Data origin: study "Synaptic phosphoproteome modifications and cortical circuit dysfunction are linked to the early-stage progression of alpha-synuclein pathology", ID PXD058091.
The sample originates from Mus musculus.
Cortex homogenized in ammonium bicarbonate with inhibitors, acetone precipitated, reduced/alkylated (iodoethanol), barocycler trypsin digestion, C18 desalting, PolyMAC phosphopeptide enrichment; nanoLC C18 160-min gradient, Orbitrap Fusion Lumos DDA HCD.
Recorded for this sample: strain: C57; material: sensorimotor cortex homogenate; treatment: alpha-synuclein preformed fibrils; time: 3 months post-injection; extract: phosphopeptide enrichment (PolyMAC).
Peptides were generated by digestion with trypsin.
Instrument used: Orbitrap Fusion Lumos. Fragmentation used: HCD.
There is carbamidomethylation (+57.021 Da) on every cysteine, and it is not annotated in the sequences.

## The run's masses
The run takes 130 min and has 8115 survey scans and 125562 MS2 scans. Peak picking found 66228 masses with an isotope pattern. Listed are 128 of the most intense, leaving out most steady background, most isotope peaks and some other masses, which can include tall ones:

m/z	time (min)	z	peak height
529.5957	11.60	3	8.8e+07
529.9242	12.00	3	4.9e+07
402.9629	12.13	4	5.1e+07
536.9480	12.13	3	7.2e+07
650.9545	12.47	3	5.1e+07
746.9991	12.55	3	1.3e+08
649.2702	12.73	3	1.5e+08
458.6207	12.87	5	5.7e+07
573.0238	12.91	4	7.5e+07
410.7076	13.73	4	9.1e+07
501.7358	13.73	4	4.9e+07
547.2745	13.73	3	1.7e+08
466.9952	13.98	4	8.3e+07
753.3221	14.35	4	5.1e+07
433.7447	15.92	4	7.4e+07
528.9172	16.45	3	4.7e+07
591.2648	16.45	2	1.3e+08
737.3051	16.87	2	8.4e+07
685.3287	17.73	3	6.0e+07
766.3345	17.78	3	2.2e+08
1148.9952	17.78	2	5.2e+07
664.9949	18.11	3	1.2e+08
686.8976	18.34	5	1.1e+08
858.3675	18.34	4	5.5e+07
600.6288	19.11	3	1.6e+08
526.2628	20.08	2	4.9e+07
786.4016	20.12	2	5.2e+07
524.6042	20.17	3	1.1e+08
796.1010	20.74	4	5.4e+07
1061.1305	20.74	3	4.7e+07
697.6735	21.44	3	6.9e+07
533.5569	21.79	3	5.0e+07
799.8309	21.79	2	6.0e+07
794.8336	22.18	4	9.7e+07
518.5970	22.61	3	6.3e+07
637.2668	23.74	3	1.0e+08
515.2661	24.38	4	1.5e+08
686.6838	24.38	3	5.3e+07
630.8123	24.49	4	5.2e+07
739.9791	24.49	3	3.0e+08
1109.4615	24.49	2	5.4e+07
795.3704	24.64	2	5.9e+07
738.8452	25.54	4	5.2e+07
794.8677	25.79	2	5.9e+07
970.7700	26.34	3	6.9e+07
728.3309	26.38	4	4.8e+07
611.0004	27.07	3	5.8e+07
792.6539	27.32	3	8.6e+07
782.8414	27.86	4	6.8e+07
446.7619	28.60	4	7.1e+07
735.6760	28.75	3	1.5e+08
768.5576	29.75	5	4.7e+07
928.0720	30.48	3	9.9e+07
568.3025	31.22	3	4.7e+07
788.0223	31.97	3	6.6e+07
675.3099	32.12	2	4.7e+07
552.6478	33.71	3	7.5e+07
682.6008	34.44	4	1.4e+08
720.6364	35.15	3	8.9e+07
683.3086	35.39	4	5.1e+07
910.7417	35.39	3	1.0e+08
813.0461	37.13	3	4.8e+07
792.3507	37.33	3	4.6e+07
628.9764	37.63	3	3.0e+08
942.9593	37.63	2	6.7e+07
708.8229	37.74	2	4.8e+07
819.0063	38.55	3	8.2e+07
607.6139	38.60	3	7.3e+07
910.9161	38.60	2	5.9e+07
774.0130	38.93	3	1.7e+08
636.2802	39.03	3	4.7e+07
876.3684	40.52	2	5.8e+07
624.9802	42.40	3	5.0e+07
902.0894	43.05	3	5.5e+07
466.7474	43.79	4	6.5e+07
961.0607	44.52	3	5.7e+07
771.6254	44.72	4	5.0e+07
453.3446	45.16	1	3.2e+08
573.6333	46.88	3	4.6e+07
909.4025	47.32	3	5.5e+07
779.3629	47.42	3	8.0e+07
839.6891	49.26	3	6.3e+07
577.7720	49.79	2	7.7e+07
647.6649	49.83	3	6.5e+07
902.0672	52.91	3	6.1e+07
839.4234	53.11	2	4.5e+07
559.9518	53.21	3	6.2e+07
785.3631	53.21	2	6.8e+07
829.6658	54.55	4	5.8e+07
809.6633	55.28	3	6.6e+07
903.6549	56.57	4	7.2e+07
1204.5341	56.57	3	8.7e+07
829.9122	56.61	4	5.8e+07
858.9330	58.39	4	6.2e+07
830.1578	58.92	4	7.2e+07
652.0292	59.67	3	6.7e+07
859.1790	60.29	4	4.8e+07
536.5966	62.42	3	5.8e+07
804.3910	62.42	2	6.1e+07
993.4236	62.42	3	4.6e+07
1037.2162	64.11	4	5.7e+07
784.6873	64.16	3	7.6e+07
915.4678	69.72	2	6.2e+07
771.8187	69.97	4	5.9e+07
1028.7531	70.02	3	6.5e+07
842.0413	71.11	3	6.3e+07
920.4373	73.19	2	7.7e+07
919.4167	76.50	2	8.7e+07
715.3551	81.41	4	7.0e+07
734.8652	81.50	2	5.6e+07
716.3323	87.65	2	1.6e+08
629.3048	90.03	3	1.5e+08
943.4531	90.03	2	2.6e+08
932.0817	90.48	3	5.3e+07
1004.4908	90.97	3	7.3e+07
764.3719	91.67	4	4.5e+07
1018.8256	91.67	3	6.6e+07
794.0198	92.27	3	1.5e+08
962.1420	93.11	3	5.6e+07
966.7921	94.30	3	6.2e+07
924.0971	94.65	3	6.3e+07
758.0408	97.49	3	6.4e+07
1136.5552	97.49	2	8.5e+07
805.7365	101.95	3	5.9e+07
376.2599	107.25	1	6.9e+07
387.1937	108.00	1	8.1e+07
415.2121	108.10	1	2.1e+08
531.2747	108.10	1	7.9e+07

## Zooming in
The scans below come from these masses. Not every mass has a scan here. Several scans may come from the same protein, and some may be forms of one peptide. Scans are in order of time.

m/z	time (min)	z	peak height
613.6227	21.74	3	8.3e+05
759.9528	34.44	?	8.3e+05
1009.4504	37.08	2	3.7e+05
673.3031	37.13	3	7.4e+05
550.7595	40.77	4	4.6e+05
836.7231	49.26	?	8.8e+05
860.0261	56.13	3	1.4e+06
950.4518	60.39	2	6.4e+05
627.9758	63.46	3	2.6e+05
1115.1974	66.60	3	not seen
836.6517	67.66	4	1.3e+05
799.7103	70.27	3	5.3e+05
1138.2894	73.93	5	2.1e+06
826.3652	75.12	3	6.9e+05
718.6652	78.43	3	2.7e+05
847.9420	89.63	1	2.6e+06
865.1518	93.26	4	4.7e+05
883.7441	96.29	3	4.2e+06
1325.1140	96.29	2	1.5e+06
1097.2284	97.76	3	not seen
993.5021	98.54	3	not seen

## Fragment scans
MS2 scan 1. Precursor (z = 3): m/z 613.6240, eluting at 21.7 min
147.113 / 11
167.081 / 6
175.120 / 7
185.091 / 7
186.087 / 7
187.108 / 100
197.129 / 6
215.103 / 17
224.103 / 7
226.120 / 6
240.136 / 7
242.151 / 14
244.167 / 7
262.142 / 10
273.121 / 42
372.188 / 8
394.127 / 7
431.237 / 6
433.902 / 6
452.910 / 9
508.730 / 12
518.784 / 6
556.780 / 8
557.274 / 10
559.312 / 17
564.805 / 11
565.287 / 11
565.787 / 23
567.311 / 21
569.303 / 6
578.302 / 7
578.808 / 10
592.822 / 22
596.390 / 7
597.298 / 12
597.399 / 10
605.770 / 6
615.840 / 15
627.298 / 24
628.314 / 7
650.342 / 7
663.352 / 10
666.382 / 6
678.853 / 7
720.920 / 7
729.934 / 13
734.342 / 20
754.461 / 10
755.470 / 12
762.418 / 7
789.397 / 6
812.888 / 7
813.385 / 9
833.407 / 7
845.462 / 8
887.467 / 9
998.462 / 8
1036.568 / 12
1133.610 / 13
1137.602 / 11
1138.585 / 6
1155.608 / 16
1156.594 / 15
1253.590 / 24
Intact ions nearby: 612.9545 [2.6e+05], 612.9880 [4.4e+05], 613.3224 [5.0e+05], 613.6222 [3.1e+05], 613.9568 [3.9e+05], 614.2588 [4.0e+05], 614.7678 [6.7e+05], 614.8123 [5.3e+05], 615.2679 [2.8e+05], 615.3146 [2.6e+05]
Fragment assignments: 147.113 y1, 187.108 a2, 215.103 b2, 262.142 y2, 273.121 SGQ internal, 372.188 VSGQ internal, 559.312 y5, 578.302 y12-H3PO4 2+, 627.298 y12 2+, 812.888 y16 2+, 813.385 y16 2+ 13C, 998.462 y9, 1155.608 y12-H3PO4, 1253.590 y12
Proposed sequence: DVSGQVPSAGKSS[Phospho]PTVDK
Confidence: fair, 70%
Alternatives: DVSGQVPSAGKS[Phospho]SPTVDK [speculative, 15%]; another sequence or form [speculative, 15%]
These differ only in where the modification sits.

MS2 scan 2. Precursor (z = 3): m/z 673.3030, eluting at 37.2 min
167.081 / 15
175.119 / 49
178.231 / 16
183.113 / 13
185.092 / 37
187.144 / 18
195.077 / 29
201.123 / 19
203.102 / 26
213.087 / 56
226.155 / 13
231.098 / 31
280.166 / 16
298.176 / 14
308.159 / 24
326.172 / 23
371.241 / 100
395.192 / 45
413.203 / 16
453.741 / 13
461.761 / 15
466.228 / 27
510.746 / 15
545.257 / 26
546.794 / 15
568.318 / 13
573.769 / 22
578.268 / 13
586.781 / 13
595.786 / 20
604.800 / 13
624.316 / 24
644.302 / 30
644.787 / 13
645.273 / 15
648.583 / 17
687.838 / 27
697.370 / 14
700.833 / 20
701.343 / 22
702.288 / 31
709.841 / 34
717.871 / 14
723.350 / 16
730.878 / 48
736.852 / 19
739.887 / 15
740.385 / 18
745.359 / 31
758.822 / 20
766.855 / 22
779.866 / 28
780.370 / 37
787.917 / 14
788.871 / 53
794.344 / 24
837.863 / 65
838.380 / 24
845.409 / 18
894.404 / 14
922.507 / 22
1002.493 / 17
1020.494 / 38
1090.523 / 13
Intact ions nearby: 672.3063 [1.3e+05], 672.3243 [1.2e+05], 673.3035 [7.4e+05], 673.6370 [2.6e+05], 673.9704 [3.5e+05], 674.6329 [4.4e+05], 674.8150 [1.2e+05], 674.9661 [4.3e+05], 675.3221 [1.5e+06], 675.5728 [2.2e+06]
Fragment assignments: 175.119 y1, 183.113 IS-H2O internal, 201.123 IS internal, 203.102 a2, 213.087 b2-H2O, 226.155 PK internal, 231.098 b2, 326.172 b3-H2O, 371.241 y3, 413.203 b4-H2O, 461.761 y8-H3PO4 2+, 510.746 y8 2+, 545.257 y9-H3PO4 2+, 568.318 y5-H3PO4, 595.786 y10-H3PO4 2+, 697.370 y6-H3PO4, 702.288 y11 2+, 709.841 y12-H3PO4 2+, 745.359 y13-H3PO4 2+, 758.822 y12 2+, 788.871 y14-H3PO4 2+, 794.344 y13 2+, 837.863 y14 2+, 845.409 y15-H3PO4 2+, 894.404 y15 2+, 922.507 y8-H3PO4, 1020.494 y8
Proposed sequence: ETISAIDTS[Phospho]PKENT[Phospho]PVR
Confidence: firm, 98%

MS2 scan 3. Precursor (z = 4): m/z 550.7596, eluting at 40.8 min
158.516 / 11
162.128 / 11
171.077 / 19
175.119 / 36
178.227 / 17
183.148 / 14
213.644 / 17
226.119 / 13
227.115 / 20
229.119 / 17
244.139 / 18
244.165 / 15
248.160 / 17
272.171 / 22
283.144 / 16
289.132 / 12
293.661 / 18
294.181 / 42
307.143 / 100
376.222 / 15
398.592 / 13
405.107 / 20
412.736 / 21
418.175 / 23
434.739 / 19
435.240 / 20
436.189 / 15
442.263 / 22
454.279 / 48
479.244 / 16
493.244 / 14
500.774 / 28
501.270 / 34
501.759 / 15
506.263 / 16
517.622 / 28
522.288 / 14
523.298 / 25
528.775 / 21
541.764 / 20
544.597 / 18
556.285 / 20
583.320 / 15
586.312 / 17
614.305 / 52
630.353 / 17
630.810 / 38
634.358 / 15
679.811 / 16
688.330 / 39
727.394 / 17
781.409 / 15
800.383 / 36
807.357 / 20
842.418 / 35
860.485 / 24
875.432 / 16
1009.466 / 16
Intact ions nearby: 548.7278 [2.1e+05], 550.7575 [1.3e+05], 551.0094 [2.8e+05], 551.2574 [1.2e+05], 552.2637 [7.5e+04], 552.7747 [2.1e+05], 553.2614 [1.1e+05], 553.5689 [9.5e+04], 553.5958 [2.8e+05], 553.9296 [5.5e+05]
Fragment assignments: 227.115 b2-NH3, 244.139 b2, 248.160 y2, 376.222 y3, 454.279 b4, 500.774 y9-H3PO4 2+, 586.312 a5, 614.305 b5, 630.810 y11-H3PO4 2+, 679.811 y11 2+, 688.330 y12-H3PO4 2+, 727.394 b6, 807.357 b14-H3PO4 2+, 842.418 b7, 860.485 y7, 1009.466 y8-H2O
Proposed sequence: SRPLCLDMEAS[Phospho]PHHLQTK
Confidence: firm, 99%

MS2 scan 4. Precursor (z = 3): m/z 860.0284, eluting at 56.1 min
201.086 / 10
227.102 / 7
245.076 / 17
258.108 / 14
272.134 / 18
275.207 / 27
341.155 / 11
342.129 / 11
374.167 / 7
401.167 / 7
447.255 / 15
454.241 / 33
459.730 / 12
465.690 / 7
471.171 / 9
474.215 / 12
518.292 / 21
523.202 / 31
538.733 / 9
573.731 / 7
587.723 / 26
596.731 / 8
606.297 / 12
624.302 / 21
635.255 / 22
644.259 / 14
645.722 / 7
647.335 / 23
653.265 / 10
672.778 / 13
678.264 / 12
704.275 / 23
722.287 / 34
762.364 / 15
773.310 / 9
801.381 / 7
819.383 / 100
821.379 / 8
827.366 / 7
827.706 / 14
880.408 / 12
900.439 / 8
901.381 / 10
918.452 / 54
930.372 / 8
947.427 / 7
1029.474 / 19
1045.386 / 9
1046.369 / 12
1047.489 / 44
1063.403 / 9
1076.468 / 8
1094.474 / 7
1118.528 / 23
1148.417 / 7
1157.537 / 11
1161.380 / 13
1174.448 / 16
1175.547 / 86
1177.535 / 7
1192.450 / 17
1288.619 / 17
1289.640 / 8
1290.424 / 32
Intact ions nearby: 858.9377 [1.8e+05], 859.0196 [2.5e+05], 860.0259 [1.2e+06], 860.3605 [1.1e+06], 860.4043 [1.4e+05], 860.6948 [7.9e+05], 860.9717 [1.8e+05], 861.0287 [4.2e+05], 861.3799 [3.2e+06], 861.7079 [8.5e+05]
Fragment assignments: 201.086 AE internal, 227.102 PE internal, 245.076 ED internal, 258.108 GAE internal, 272.134 b2, 275.207 y2, 341.155 b3-H3PO4, 342.129 PED internal, 401.167 EVGD internal, 447.255 y4, 454.241 b4-H3PO4, 459.730 y9 2+, 471.171 PEDE internal, 518.292 y5, 596.731 b10-H3PO4 2+, 635.255 b5-H2O, 645.722 b10 2+, 647.335 y6, 653.265 b5, 722.287 b6-H3PO4, 762.364 y7, 801.381 y8-H2O, 819.383 y8, 827.366 precursor-H3PO4 3+, 827.706 precursor-H3PO4 3+ 13C, 900.439 y9-H2O, 918.452 y9, 1029.474 y10-H2O, 1046.369 b8, 1047.489 y10, 1063.403 b9-H3PO4, 1118.528 y11, 1157.537 y12-H2O, 1161.380 b9, 1175.547 y12, 1192.450 b10-H3PO4, 1288.619 y13, 1290.424 b10
Proposed sequence: RDS[Phospho]LTS[Phospho]PEDELGAEVGDEAGDKK
Confidence: good, 90%
Alternatives: RDS[Phospho]LT[Phospho]SPEDELGAEVGDEAGDKK [speculative, 5%]
These differ only in where the modification sits.

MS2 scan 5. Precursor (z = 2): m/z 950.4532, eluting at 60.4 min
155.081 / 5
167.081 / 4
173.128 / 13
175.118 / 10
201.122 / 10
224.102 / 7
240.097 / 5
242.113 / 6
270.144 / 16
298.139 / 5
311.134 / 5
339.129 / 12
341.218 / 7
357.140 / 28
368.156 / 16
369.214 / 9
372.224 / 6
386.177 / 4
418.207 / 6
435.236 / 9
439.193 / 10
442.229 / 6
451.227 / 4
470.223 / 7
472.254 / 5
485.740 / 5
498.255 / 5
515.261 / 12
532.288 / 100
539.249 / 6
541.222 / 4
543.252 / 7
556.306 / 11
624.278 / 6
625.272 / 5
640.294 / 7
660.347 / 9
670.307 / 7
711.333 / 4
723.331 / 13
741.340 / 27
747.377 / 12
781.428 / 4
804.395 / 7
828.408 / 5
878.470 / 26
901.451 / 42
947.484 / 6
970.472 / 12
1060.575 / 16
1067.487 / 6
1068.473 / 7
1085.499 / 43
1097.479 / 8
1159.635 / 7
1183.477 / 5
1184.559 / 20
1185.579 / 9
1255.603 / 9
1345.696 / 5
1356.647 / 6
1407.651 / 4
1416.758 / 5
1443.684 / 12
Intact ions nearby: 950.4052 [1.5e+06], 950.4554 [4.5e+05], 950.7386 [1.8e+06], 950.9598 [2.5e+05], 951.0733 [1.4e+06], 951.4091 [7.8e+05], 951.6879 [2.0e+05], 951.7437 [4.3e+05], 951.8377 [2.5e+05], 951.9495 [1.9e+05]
Fragment assignments: 240.097 b2-H2O, 368.156 b3-H2O, 372.224 y3, 439.193 b4-H2O, 442.229 y4-NH3, 556.306 y5, 625.272 b5-H2O, 781.428 y7, 878.470 y8, 901.451 precursor-H3PO4 2+, 947.484 y9-H3PO4, 1060.575 y10-H3PO4, 1159.635 y11-H3PO4, 1416.758 y13-H3PO4, 1443.684 y12
Proposed sequence: EQQAWVIS[Phospho]PPQPSPQK
Confidence: firm, 99%

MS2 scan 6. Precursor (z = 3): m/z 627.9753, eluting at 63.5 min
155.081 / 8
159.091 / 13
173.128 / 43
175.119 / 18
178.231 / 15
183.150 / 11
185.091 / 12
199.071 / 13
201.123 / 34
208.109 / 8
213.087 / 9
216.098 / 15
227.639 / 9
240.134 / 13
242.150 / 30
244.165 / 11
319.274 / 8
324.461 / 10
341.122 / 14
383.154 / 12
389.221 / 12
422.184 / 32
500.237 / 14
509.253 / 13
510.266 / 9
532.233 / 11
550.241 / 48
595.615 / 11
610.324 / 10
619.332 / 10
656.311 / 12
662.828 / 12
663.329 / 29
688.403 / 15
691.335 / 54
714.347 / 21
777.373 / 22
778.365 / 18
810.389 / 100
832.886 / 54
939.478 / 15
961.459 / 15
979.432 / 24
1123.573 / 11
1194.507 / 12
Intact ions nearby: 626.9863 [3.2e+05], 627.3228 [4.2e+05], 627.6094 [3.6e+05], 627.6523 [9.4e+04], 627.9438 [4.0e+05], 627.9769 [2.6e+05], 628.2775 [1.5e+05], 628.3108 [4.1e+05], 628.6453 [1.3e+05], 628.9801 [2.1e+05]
Fragment assignments: 173.128 a2, 175.119 y1, 201.123 b2, 389.221 LQF internal, 422.184 y3, 532.233 y4-H2O, 550.241 y4, 663.329 y5, 688.403 b6, 777.373 y6, 832.886 y14-NH3 2+, 979.432 y8, 1194.507 y10
Proposed sequence: TVLQFVSQSDNIQSCR
Confidence: firm, 99%

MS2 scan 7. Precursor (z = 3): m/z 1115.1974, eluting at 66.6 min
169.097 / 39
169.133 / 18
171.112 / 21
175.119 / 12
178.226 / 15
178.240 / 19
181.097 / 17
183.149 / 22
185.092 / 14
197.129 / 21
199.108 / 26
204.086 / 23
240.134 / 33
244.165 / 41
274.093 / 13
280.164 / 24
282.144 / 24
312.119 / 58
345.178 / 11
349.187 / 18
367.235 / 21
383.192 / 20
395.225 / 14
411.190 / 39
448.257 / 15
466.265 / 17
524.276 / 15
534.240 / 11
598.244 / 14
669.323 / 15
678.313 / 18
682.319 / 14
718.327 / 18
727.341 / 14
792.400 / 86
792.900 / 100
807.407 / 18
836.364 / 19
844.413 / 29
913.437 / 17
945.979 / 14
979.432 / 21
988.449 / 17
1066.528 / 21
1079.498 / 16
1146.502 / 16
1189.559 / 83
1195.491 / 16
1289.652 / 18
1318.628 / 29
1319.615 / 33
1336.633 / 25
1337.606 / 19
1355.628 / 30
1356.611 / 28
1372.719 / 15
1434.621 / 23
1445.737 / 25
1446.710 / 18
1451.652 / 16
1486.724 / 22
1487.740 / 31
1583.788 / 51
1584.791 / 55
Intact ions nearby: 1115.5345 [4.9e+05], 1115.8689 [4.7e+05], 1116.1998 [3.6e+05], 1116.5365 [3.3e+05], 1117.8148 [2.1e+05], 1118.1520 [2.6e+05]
Fragment assignments: 171.112 a2, 175.119 y1, 181.097 b2-H2O, 199.108 b2, 282.144 PPS internal, 411.190 y7 2+, 678.313 b14-H3PO4 2+, 792.400 y15 2+, 792.900 y15 2+ 13C, 945.979 y18 2+, 979.432 y9, 1189.559 y11, 1355.628 b14-H3PO4, 1486.724 y14, 1487.740 y14 13C, 1583.788 y15, 1584.791 y15 13C
Proposed sequence: TPASSSETARPSNS[Phospho]PPLPPSLPLTGTAEEESR
Confidence: speculative, 20%
Alternatives: TPASS[Phospho]SETARPSNSPPLPPSLPLTGTAEEESR [speculative, 15%]; TPAS[Phospho]SSETARPSNSPPLPPSLPLTGTAEEESR [speculative, 15%]; TPASSS[Phospho]ETARPSNSPPLPPSLPLTGTAEEESR [speculative, 15%]; another sequence or form [speculative, 35%]
These differ only in where the modification sits.

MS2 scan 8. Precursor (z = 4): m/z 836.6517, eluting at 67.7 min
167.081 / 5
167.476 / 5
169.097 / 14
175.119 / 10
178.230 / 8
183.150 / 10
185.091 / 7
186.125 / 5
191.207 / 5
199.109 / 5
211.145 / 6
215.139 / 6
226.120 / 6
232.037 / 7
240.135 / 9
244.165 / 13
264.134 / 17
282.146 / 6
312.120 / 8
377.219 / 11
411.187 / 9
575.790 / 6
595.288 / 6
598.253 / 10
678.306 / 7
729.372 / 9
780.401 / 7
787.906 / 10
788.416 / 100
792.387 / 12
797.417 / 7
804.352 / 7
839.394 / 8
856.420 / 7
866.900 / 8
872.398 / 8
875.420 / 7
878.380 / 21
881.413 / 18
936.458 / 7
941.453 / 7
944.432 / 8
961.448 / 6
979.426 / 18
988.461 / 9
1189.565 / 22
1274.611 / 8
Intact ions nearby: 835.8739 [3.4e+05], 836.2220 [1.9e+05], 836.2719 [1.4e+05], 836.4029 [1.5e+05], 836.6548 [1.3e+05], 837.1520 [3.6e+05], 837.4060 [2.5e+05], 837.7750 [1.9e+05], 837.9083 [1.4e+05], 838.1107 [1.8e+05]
Fragment assignments: 175.119 y1, 199.109 b2, 264.134 PPS-H2O internal, 282.146 PPS internal, 411.187 y7 2+, 595.288 y11 2+, 678.306 b14-H3PO4 2+, 792.387 y15 2+, 804.352 y7-NH3, 872.398 b17-NH3 2+, 878.380 y8, 979.426 y9, 988.461 b10, 1189.565 y11
Proposed sequence: TPASSSETARPSNS[Phospho]PPLPPSLPLTGTAEEESR
Confidence: tentative, 60%
Alternatives: TPASSSETARPS[Phospho]NSPPLPPSLPLTGTAEEESR [speculative, 15%]; another sequence or form [speculative, 25%]
These differ only in where the modification sits.

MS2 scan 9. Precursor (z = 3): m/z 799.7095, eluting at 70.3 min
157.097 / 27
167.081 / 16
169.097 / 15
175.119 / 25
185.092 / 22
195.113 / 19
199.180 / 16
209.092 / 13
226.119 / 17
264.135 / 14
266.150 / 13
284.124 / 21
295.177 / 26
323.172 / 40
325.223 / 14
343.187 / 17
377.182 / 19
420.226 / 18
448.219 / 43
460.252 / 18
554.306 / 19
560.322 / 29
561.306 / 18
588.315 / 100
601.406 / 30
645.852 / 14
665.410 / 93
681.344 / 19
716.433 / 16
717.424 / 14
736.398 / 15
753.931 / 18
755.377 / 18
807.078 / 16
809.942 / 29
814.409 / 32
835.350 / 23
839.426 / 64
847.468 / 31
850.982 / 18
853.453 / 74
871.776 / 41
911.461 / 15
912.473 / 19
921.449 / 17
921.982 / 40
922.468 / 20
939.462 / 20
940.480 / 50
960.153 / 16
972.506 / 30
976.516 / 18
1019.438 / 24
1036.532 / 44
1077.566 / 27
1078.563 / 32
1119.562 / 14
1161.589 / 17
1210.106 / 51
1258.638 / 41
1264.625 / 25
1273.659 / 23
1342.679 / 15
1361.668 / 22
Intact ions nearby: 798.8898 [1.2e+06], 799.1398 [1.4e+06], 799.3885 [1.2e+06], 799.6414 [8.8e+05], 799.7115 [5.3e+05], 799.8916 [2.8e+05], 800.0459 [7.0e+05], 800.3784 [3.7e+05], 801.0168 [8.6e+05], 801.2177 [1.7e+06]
Fragment assignments: 175.119 y1, 554.306 b5-H3PO4, 601.406 y5, 716.433 y6, 755.377 b7-H3PO4, 835.350 b7-H2O, 847.468 y7, 921.449 y17-NH3 2+, 939.462 b9-H3PO4, 976.516 y8, 1019.438 b9-H2O, 1077.566 y9, 1078.563 y9 13C, 1342.679 y12-H2O
Proposed sequence: S[Phospho]RQSLNSPSPGETEMDLLVTR
Confidence: tentative, 50%
Alternatives: SRQS[Phospho]LNSPSPGETEMDLLVTR [tentative, 40%]; SRQSLNS[Phospho]PSPGETEMDLLVTR [speculative, 10%]
These differ only in where the modification sits.

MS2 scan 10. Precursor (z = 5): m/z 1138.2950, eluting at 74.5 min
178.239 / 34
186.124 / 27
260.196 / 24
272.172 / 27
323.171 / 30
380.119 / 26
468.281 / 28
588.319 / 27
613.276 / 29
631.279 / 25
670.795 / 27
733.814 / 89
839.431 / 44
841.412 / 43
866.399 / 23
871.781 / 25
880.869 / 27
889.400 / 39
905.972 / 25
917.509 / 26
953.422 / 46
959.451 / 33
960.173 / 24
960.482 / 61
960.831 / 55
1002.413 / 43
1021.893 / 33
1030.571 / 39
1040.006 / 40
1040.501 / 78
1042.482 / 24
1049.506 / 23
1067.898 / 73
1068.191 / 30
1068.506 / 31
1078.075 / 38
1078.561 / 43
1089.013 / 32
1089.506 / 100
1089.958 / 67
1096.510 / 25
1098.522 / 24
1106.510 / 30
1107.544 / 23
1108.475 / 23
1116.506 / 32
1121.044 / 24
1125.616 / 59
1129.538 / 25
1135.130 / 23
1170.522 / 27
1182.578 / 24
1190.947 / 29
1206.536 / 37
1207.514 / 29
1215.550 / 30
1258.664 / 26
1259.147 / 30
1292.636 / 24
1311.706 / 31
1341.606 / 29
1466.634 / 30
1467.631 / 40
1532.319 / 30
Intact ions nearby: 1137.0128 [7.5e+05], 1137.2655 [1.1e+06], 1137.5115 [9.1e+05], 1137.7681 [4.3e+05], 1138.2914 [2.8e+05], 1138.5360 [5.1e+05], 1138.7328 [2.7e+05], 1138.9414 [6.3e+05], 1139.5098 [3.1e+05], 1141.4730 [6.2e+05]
Fragment assignments: nothing assigned
Proposed sequence: not identified

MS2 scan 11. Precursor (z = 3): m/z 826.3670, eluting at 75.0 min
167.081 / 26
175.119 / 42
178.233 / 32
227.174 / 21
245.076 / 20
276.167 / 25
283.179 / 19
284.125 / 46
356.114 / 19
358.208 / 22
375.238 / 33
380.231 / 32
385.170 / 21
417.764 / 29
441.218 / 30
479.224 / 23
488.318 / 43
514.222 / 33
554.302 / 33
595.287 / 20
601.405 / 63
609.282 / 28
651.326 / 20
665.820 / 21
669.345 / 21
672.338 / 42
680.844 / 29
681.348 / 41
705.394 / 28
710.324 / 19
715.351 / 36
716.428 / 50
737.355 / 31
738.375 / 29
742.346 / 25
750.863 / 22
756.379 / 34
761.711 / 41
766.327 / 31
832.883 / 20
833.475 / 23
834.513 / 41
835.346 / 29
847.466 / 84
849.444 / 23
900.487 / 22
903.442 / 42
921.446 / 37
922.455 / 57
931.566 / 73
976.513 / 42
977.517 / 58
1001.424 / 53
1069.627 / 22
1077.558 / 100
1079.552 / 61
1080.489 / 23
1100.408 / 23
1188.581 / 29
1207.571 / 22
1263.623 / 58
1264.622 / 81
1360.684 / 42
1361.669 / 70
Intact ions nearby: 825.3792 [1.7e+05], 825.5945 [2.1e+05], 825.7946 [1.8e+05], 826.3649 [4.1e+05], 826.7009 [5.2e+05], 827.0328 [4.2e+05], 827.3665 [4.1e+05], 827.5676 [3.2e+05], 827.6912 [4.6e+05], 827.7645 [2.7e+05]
Fragment assignments: 175.119 y1, 276.167 y2, 284.125 PGE internal, 358.208 y3-NH3, 375.238 y3, 385.170 PGET internal, 441.218 b4-H3PO4, 488.318 y4, 554.302 b5-H3PO4, 595.287 y10-NH3 2+, 601.405 y5, 672.338 y12-NH3 2+, 680.844 y12 2+, 681.348 y12 2+ 13C, 715.351 y13-H2O 2+, 716.428 y6, 766.327 b6, 835.346 b7-H3PO4, 847.466 y7, 976.513 y8, 1077.558 y9, 1188.581 y10-H2O, 1263.623 y11, 1264.622 y11 13C, 1360.684 y12
Proposed sequence: SRQS[Phospho]LNS[Phospho]PSPGETEMDLLVTR
Confidence: tentative, 50%
Alternatives: S[Phospho]RQSLNS[Phospho]PSPGETEMDLLVTR [speculative, 30%]; SRQS[Phospho]LNSPS[Phospho]PGETEMDLLVTR [speculative, 10%]; S[Phospho]RQSLNSPS[Phospho]PGETEMDLLVTR [speculative, 10%]
These differ only in where the modification sits.

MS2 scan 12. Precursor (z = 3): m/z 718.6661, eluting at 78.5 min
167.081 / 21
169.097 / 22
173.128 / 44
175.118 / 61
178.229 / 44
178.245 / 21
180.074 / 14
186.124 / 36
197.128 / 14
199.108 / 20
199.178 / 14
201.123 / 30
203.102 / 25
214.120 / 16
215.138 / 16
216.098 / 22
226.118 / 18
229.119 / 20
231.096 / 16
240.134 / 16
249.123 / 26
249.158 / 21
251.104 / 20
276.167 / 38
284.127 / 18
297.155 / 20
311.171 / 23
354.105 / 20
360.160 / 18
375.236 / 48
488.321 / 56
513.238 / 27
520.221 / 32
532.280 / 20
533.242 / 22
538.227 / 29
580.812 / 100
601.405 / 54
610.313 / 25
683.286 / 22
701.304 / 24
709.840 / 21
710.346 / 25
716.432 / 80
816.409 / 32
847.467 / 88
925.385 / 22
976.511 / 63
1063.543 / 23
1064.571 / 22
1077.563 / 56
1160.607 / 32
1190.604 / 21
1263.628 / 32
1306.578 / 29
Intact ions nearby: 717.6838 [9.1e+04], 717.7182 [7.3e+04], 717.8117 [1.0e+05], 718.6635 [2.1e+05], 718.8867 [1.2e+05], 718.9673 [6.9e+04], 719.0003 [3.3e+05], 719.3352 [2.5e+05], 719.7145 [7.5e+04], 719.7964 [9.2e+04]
Fragment assignments: 175.118 y1, 216.098 b2, 276.167 y2, 284.127 PGE internal, 311.171 b3-H2O, 360.160 MDL internal, 375.236 y3, 488.321 y4, 601.405 y5, 716.432 y6, 847.467 y7, 976.511 y8, 1077.563 y9, 1263.628 y11
Proposed sequence: QSLNSPS[Phospho]PGETEMDLLVTR
Confidence: fair, 80%
Alternatives: QSLNS[Phospho]PSPGETEMDLLVTR [speculative, 20%]
These differ only in where the modification sits.

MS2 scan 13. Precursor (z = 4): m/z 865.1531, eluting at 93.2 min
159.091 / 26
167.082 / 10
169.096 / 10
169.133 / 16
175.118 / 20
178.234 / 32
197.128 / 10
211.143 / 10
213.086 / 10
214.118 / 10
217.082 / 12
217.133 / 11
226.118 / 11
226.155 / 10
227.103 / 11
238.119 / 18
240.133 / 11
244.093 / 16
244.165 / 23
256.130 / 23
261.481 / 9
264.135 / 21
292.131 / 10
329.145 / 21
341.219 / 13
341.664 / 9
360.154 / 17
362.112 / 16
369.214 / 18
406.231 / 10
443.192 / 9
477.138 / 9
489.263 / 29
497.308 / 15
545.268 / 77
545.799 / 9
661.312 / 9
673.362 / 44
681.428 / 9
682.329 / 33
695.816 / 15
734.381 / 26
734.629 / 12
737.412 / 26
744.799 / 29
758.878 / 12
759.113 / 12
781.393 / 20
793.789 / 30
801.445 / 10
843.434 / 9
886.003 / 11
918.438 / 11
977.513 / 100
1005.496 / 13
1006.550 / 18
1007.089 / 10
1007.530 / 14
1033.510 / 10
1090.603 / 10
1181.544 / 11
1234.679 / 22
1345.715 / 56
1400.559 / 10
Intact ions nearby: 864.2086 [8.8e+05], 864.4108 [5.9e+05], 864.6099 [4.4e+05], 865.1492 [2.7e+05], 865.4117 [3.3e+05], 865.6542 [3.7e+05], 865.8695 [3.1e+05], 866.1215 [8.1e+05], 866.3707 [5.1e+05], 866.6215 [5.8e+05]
Fragment assignments: 169.096 PA internal, 169.133 PV-CO internal, 175.118 y1, 197.128 PV internal, 211.143 LP internal, 213.086 DP internal, 214.118 b3, 217.082 DT internal, 226.155 KP internal, 238.119 PSA-H2O internal, 256.130 PSA internal, 264.135 y5-H2O 2+, 329.145 b4, 341.219 VQL internal, 341.664 y6 2+, 360.154 y3-NH3, 369.214 PSAL internal, 489.263 y9 2+, 545.268 y5, 545.799 y10 2+, 673.362 y13 2+, 682.329 y6, 737.412 y14 2+, 781.393 y7, 886.003 y17 2+, 977.513 y9, 1090.603 y10, 1345.715 y13
Proposed sequence: AAADPFDTS[Phospho]S[Phospho]GS[Phospho]VQLIAIKPSALPVVHPASDR
Confidence: speculative, 30%
Alternatives: AAADPFDT[Phospho]S[Phospho]SGS[Phospho]VQLIAIKPSALPVVHPASDR [speculative, 20%]; AAADPFDT[Phospho]SS[Phospho]GS[Phospho]VQLIAIKPSALPVVHPASDR [speculative, 20%]; AAADPFDT[Phospho]S[Phospho]S[Phospho]GSVQLIAIKPSALPVVHPASDR [speculative, 15%]; another sequence or form [speculative, 15%]
These differ only in where the modification sits.

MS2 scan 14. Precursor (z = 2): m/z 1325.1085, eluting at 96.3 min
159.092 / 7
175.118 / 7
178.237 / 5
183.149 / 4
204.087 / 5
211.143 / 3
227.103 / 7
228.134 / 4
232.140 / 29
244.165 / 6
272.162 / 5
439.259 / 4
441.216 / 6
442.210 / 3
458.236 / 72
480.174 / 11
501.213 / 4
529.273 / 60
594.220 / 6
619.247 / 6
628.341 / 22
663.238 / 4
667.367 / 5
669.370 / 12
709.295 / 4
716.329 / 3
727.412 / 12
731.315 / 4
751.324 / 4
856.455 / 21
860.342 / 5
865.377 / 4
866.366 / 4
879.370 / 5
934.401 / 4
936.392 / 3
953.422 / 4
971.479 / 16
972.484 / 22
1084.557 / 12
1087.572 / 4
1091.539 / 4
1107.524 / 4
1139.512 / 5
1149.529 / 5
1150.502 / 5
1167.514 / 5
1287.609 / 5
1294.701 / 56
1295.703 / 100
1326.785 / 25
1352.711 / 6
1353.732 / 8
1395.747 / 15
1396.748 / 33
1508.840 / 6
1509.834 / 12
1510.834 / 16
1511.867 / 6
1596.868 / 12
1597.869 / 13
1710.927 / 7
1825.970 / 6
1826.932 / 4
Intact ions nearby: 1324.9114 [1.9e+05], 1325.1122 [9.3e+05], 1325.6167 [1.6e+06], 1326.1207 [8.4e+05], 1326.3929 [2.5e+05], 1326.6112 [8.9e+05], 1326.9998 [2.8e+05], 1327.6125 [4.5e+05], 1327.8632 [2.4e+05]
Fragment assignments: 175.118 y1, 183.149 PL-CO internal, 211.143 PL internal, 227.103 PE internal, 232.140 y2, 244.165 a3, 272.162 b3, 458.236 y4, 501.213 b5-H2O, 529.273 y5, 628.341 y6, 667.367 PLLDEV internal, 727.412 y7, 856.455 y8, 860.342 b8, 971.479 y9, 1084.557 y10, 1294.701 y12, 1395.747 y13, 1508.840 y14
Proposed sequence: TGLCSPEDNS[Phospho]LTPLLDEVVAPEGR
Confidence: good, 85%
Alternatives: TGLCS[Phospho]PEDNSLTPLLDEVVAPEGR [speculative, 15%]
These differ only in where the modification sits.

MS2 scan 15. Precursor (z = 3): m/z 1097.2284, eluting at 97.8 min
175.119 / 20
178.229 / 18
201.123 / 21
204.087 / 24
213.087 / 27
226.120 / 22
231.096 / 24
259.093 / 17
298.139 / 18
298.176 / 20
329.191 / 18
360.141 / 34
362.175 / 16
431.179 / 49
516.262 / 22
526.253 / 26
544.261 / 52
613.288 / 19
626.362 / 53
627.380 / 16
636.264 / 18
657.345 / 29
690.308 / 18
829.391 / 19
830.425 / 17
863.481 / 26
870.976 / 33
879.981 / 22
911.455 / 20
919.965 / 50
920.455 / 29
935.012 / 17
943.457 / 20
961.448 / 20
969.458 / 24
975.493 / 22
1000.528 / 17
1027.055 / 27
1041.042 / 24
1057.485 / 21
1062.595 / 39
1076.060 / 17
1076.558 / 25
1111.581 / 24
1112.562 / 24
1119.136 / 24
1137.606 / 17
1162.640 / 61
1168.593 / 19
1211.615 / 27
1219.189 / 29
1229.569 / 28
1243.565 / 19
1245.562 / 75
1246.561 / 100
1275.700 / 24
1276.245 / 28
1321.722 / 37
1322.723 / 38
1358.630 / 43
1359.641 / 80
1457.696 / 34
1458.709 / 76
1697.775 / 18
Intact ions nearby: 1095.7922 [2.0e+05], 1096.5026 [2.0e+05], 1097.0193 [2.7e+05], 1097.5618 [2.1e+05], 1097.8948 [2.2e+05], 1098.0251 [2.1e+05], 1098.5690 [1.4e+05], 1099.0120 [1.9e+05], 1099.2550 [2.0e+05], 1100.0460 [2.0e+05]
Fragment assignments: 175.119 y1, 213.087 b2-H2O, 231.096 b2, 298.176 PLS internal, 329.191 y3, 360.141 b3, 431.179 b4, 526.253 b5-H2O, 544.261 b5, 626.362 y6, 657.345 b6, 863.481 y9-H3PO4, 919.965 y18-H3PO4 2+, 961.448 y9, 1076.060 y21-H3PO4 2+, 1076.558 y21-H3PO4 2+ 13C, 1111.581 y22-H3PO4 2+
Proposed sequence: TEEAILISLAALQPGLTQVGS[Phospho]RPAS[Phospho]PLSGPR
Confidence: tentative, 60%
Alternatives: TEEAILISLAALQPGLT[Phospho]QVGSRPAS[Phospho]PLSGPR [speculative, 30%]
These differ only in where the modification sits.

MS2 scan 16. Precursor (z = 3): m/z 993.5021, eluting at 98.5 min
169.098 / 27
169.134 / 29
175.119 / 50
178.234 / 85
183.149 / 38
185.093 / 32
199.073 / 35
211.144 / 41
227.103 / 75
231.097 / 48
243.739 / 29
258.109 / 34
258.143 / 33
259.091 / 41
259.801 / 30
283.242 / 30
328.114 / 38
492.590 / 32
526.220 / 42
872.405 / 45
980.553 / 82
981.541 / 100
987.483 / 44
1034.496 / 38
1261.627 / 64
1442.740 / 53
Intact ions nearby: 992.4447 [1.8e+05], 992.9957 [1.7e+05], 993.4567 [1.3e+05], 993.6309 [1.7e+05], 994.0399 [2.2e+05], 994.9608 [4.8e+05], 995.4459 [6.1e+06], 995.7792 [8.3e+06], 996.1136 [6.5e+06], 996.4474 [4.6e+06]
Fragment assignments: nothing assigned
Proposed sequence: no reliable match

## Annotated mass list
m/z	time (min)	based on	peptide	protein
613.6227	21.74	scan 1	DVSGQVPSAGKSS[Phospho]PTVDK (site uncertain)	Clcc1
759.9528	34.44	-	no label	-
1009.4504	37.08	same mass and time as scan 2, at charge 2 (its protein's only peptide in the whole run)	ETISAIDTS[Phospho]PKENT[Phospho]PVR	Shisa6 (rests on one peptide)
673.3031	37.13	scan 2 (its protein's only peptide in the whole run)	ETISAIDTS[Phospho]PKENT[Phospho]PVR	Shisa6 (rests on one peptide)
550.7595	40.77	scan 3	SRPLCLDMEAS[Phospho]PHHLQTK	Rapgefl1
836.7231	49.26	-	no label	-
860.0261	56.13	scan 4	RDS[Phospho]LTS[Phospho]PEDELGAEVGDEAGDKK (site uncertain)	Fam171a2
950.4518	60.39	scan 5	EQQAWVIS[Phospho]PPQPSPQK	Camsap2
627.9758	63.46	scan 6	TVLQFVSQSDNIQSCR	RIKEN cDNA D430041D05 gene (A0A2R8VKG2)
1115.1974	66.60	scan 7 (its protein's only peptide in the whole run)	TPASSSETARPSNS[Phospho]PPLPPSLPLTGTAEEESR (only a guess)	Eml4, if the peptide is right (rests on one peptide)
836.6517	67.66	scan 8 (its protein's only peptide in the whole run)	TPASSSETARPSNS[Phospho]PPLPPSLPLTGTAEEESR (uncertain)	Eml4, if the peptide is right (rests on one peptide)
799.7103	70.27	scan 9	S[Phospho]RQSLNSPSPGETEMDLLVTR (site uncertain)	RIKEN cDNA D430041D05 gene (A0A2R8VKG2)
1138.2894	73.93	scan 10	no label	-
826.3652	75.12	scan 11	SRQS[Phospho]LNS[Phospho]PSPGETEMDLLVTR (site uncertain)	RIKEN cDNA D430041D05 gene (A0A2R8VKG2)
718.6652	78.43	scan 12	QSLNSPS[Phospho]PGETEMDLLVTR (site uncertain)	RIKEN cDNA D430041D05 gene (A0A2R8VKG2)
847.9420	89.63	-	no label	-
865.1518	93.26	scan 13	AAADPFDTS[Phospho]S[Phospho]GS[Phospho]VQLIAIKPSALPVVHPASDR (site uncertain)	RIKEN cDNA D430041D05 gene (A0A2R8VKG2)
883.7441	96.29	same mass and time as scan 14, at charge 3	TGLCSPEDNS[Phospho]LTPLLDEVVAPEGR (site uncertain)	Fam171a2
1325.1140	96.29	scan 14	TGLCSPEDNS[Phospho]LTPLLDEVVAPEGR (site uncertain)	Fam171a2
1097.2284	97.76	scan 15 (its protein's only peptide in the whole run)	TEEAILISLAALQPGLTQVGS[Phospho]RPAS[Phospho]PLSGPR (site uncertain)	Spout1 (rests on one peptide)
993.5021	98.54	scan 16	no label	-

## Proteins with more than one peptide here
- Scans 4 and 14: 2 peptides of Protein FAM171A2 (Fam171a2, A2A699). These scans cover residues 735-758 and 783-805 of its 822 residues.
- Scans 6, 9, 11, 12 and 13: 4 peptides of RIKEN cDNA D430041D05 gene (D430041D05Rik, A0A2R8VKG2). These scans cover residues 1194-1209, 1599-1630 and 1723-1743 of its 2099 residues.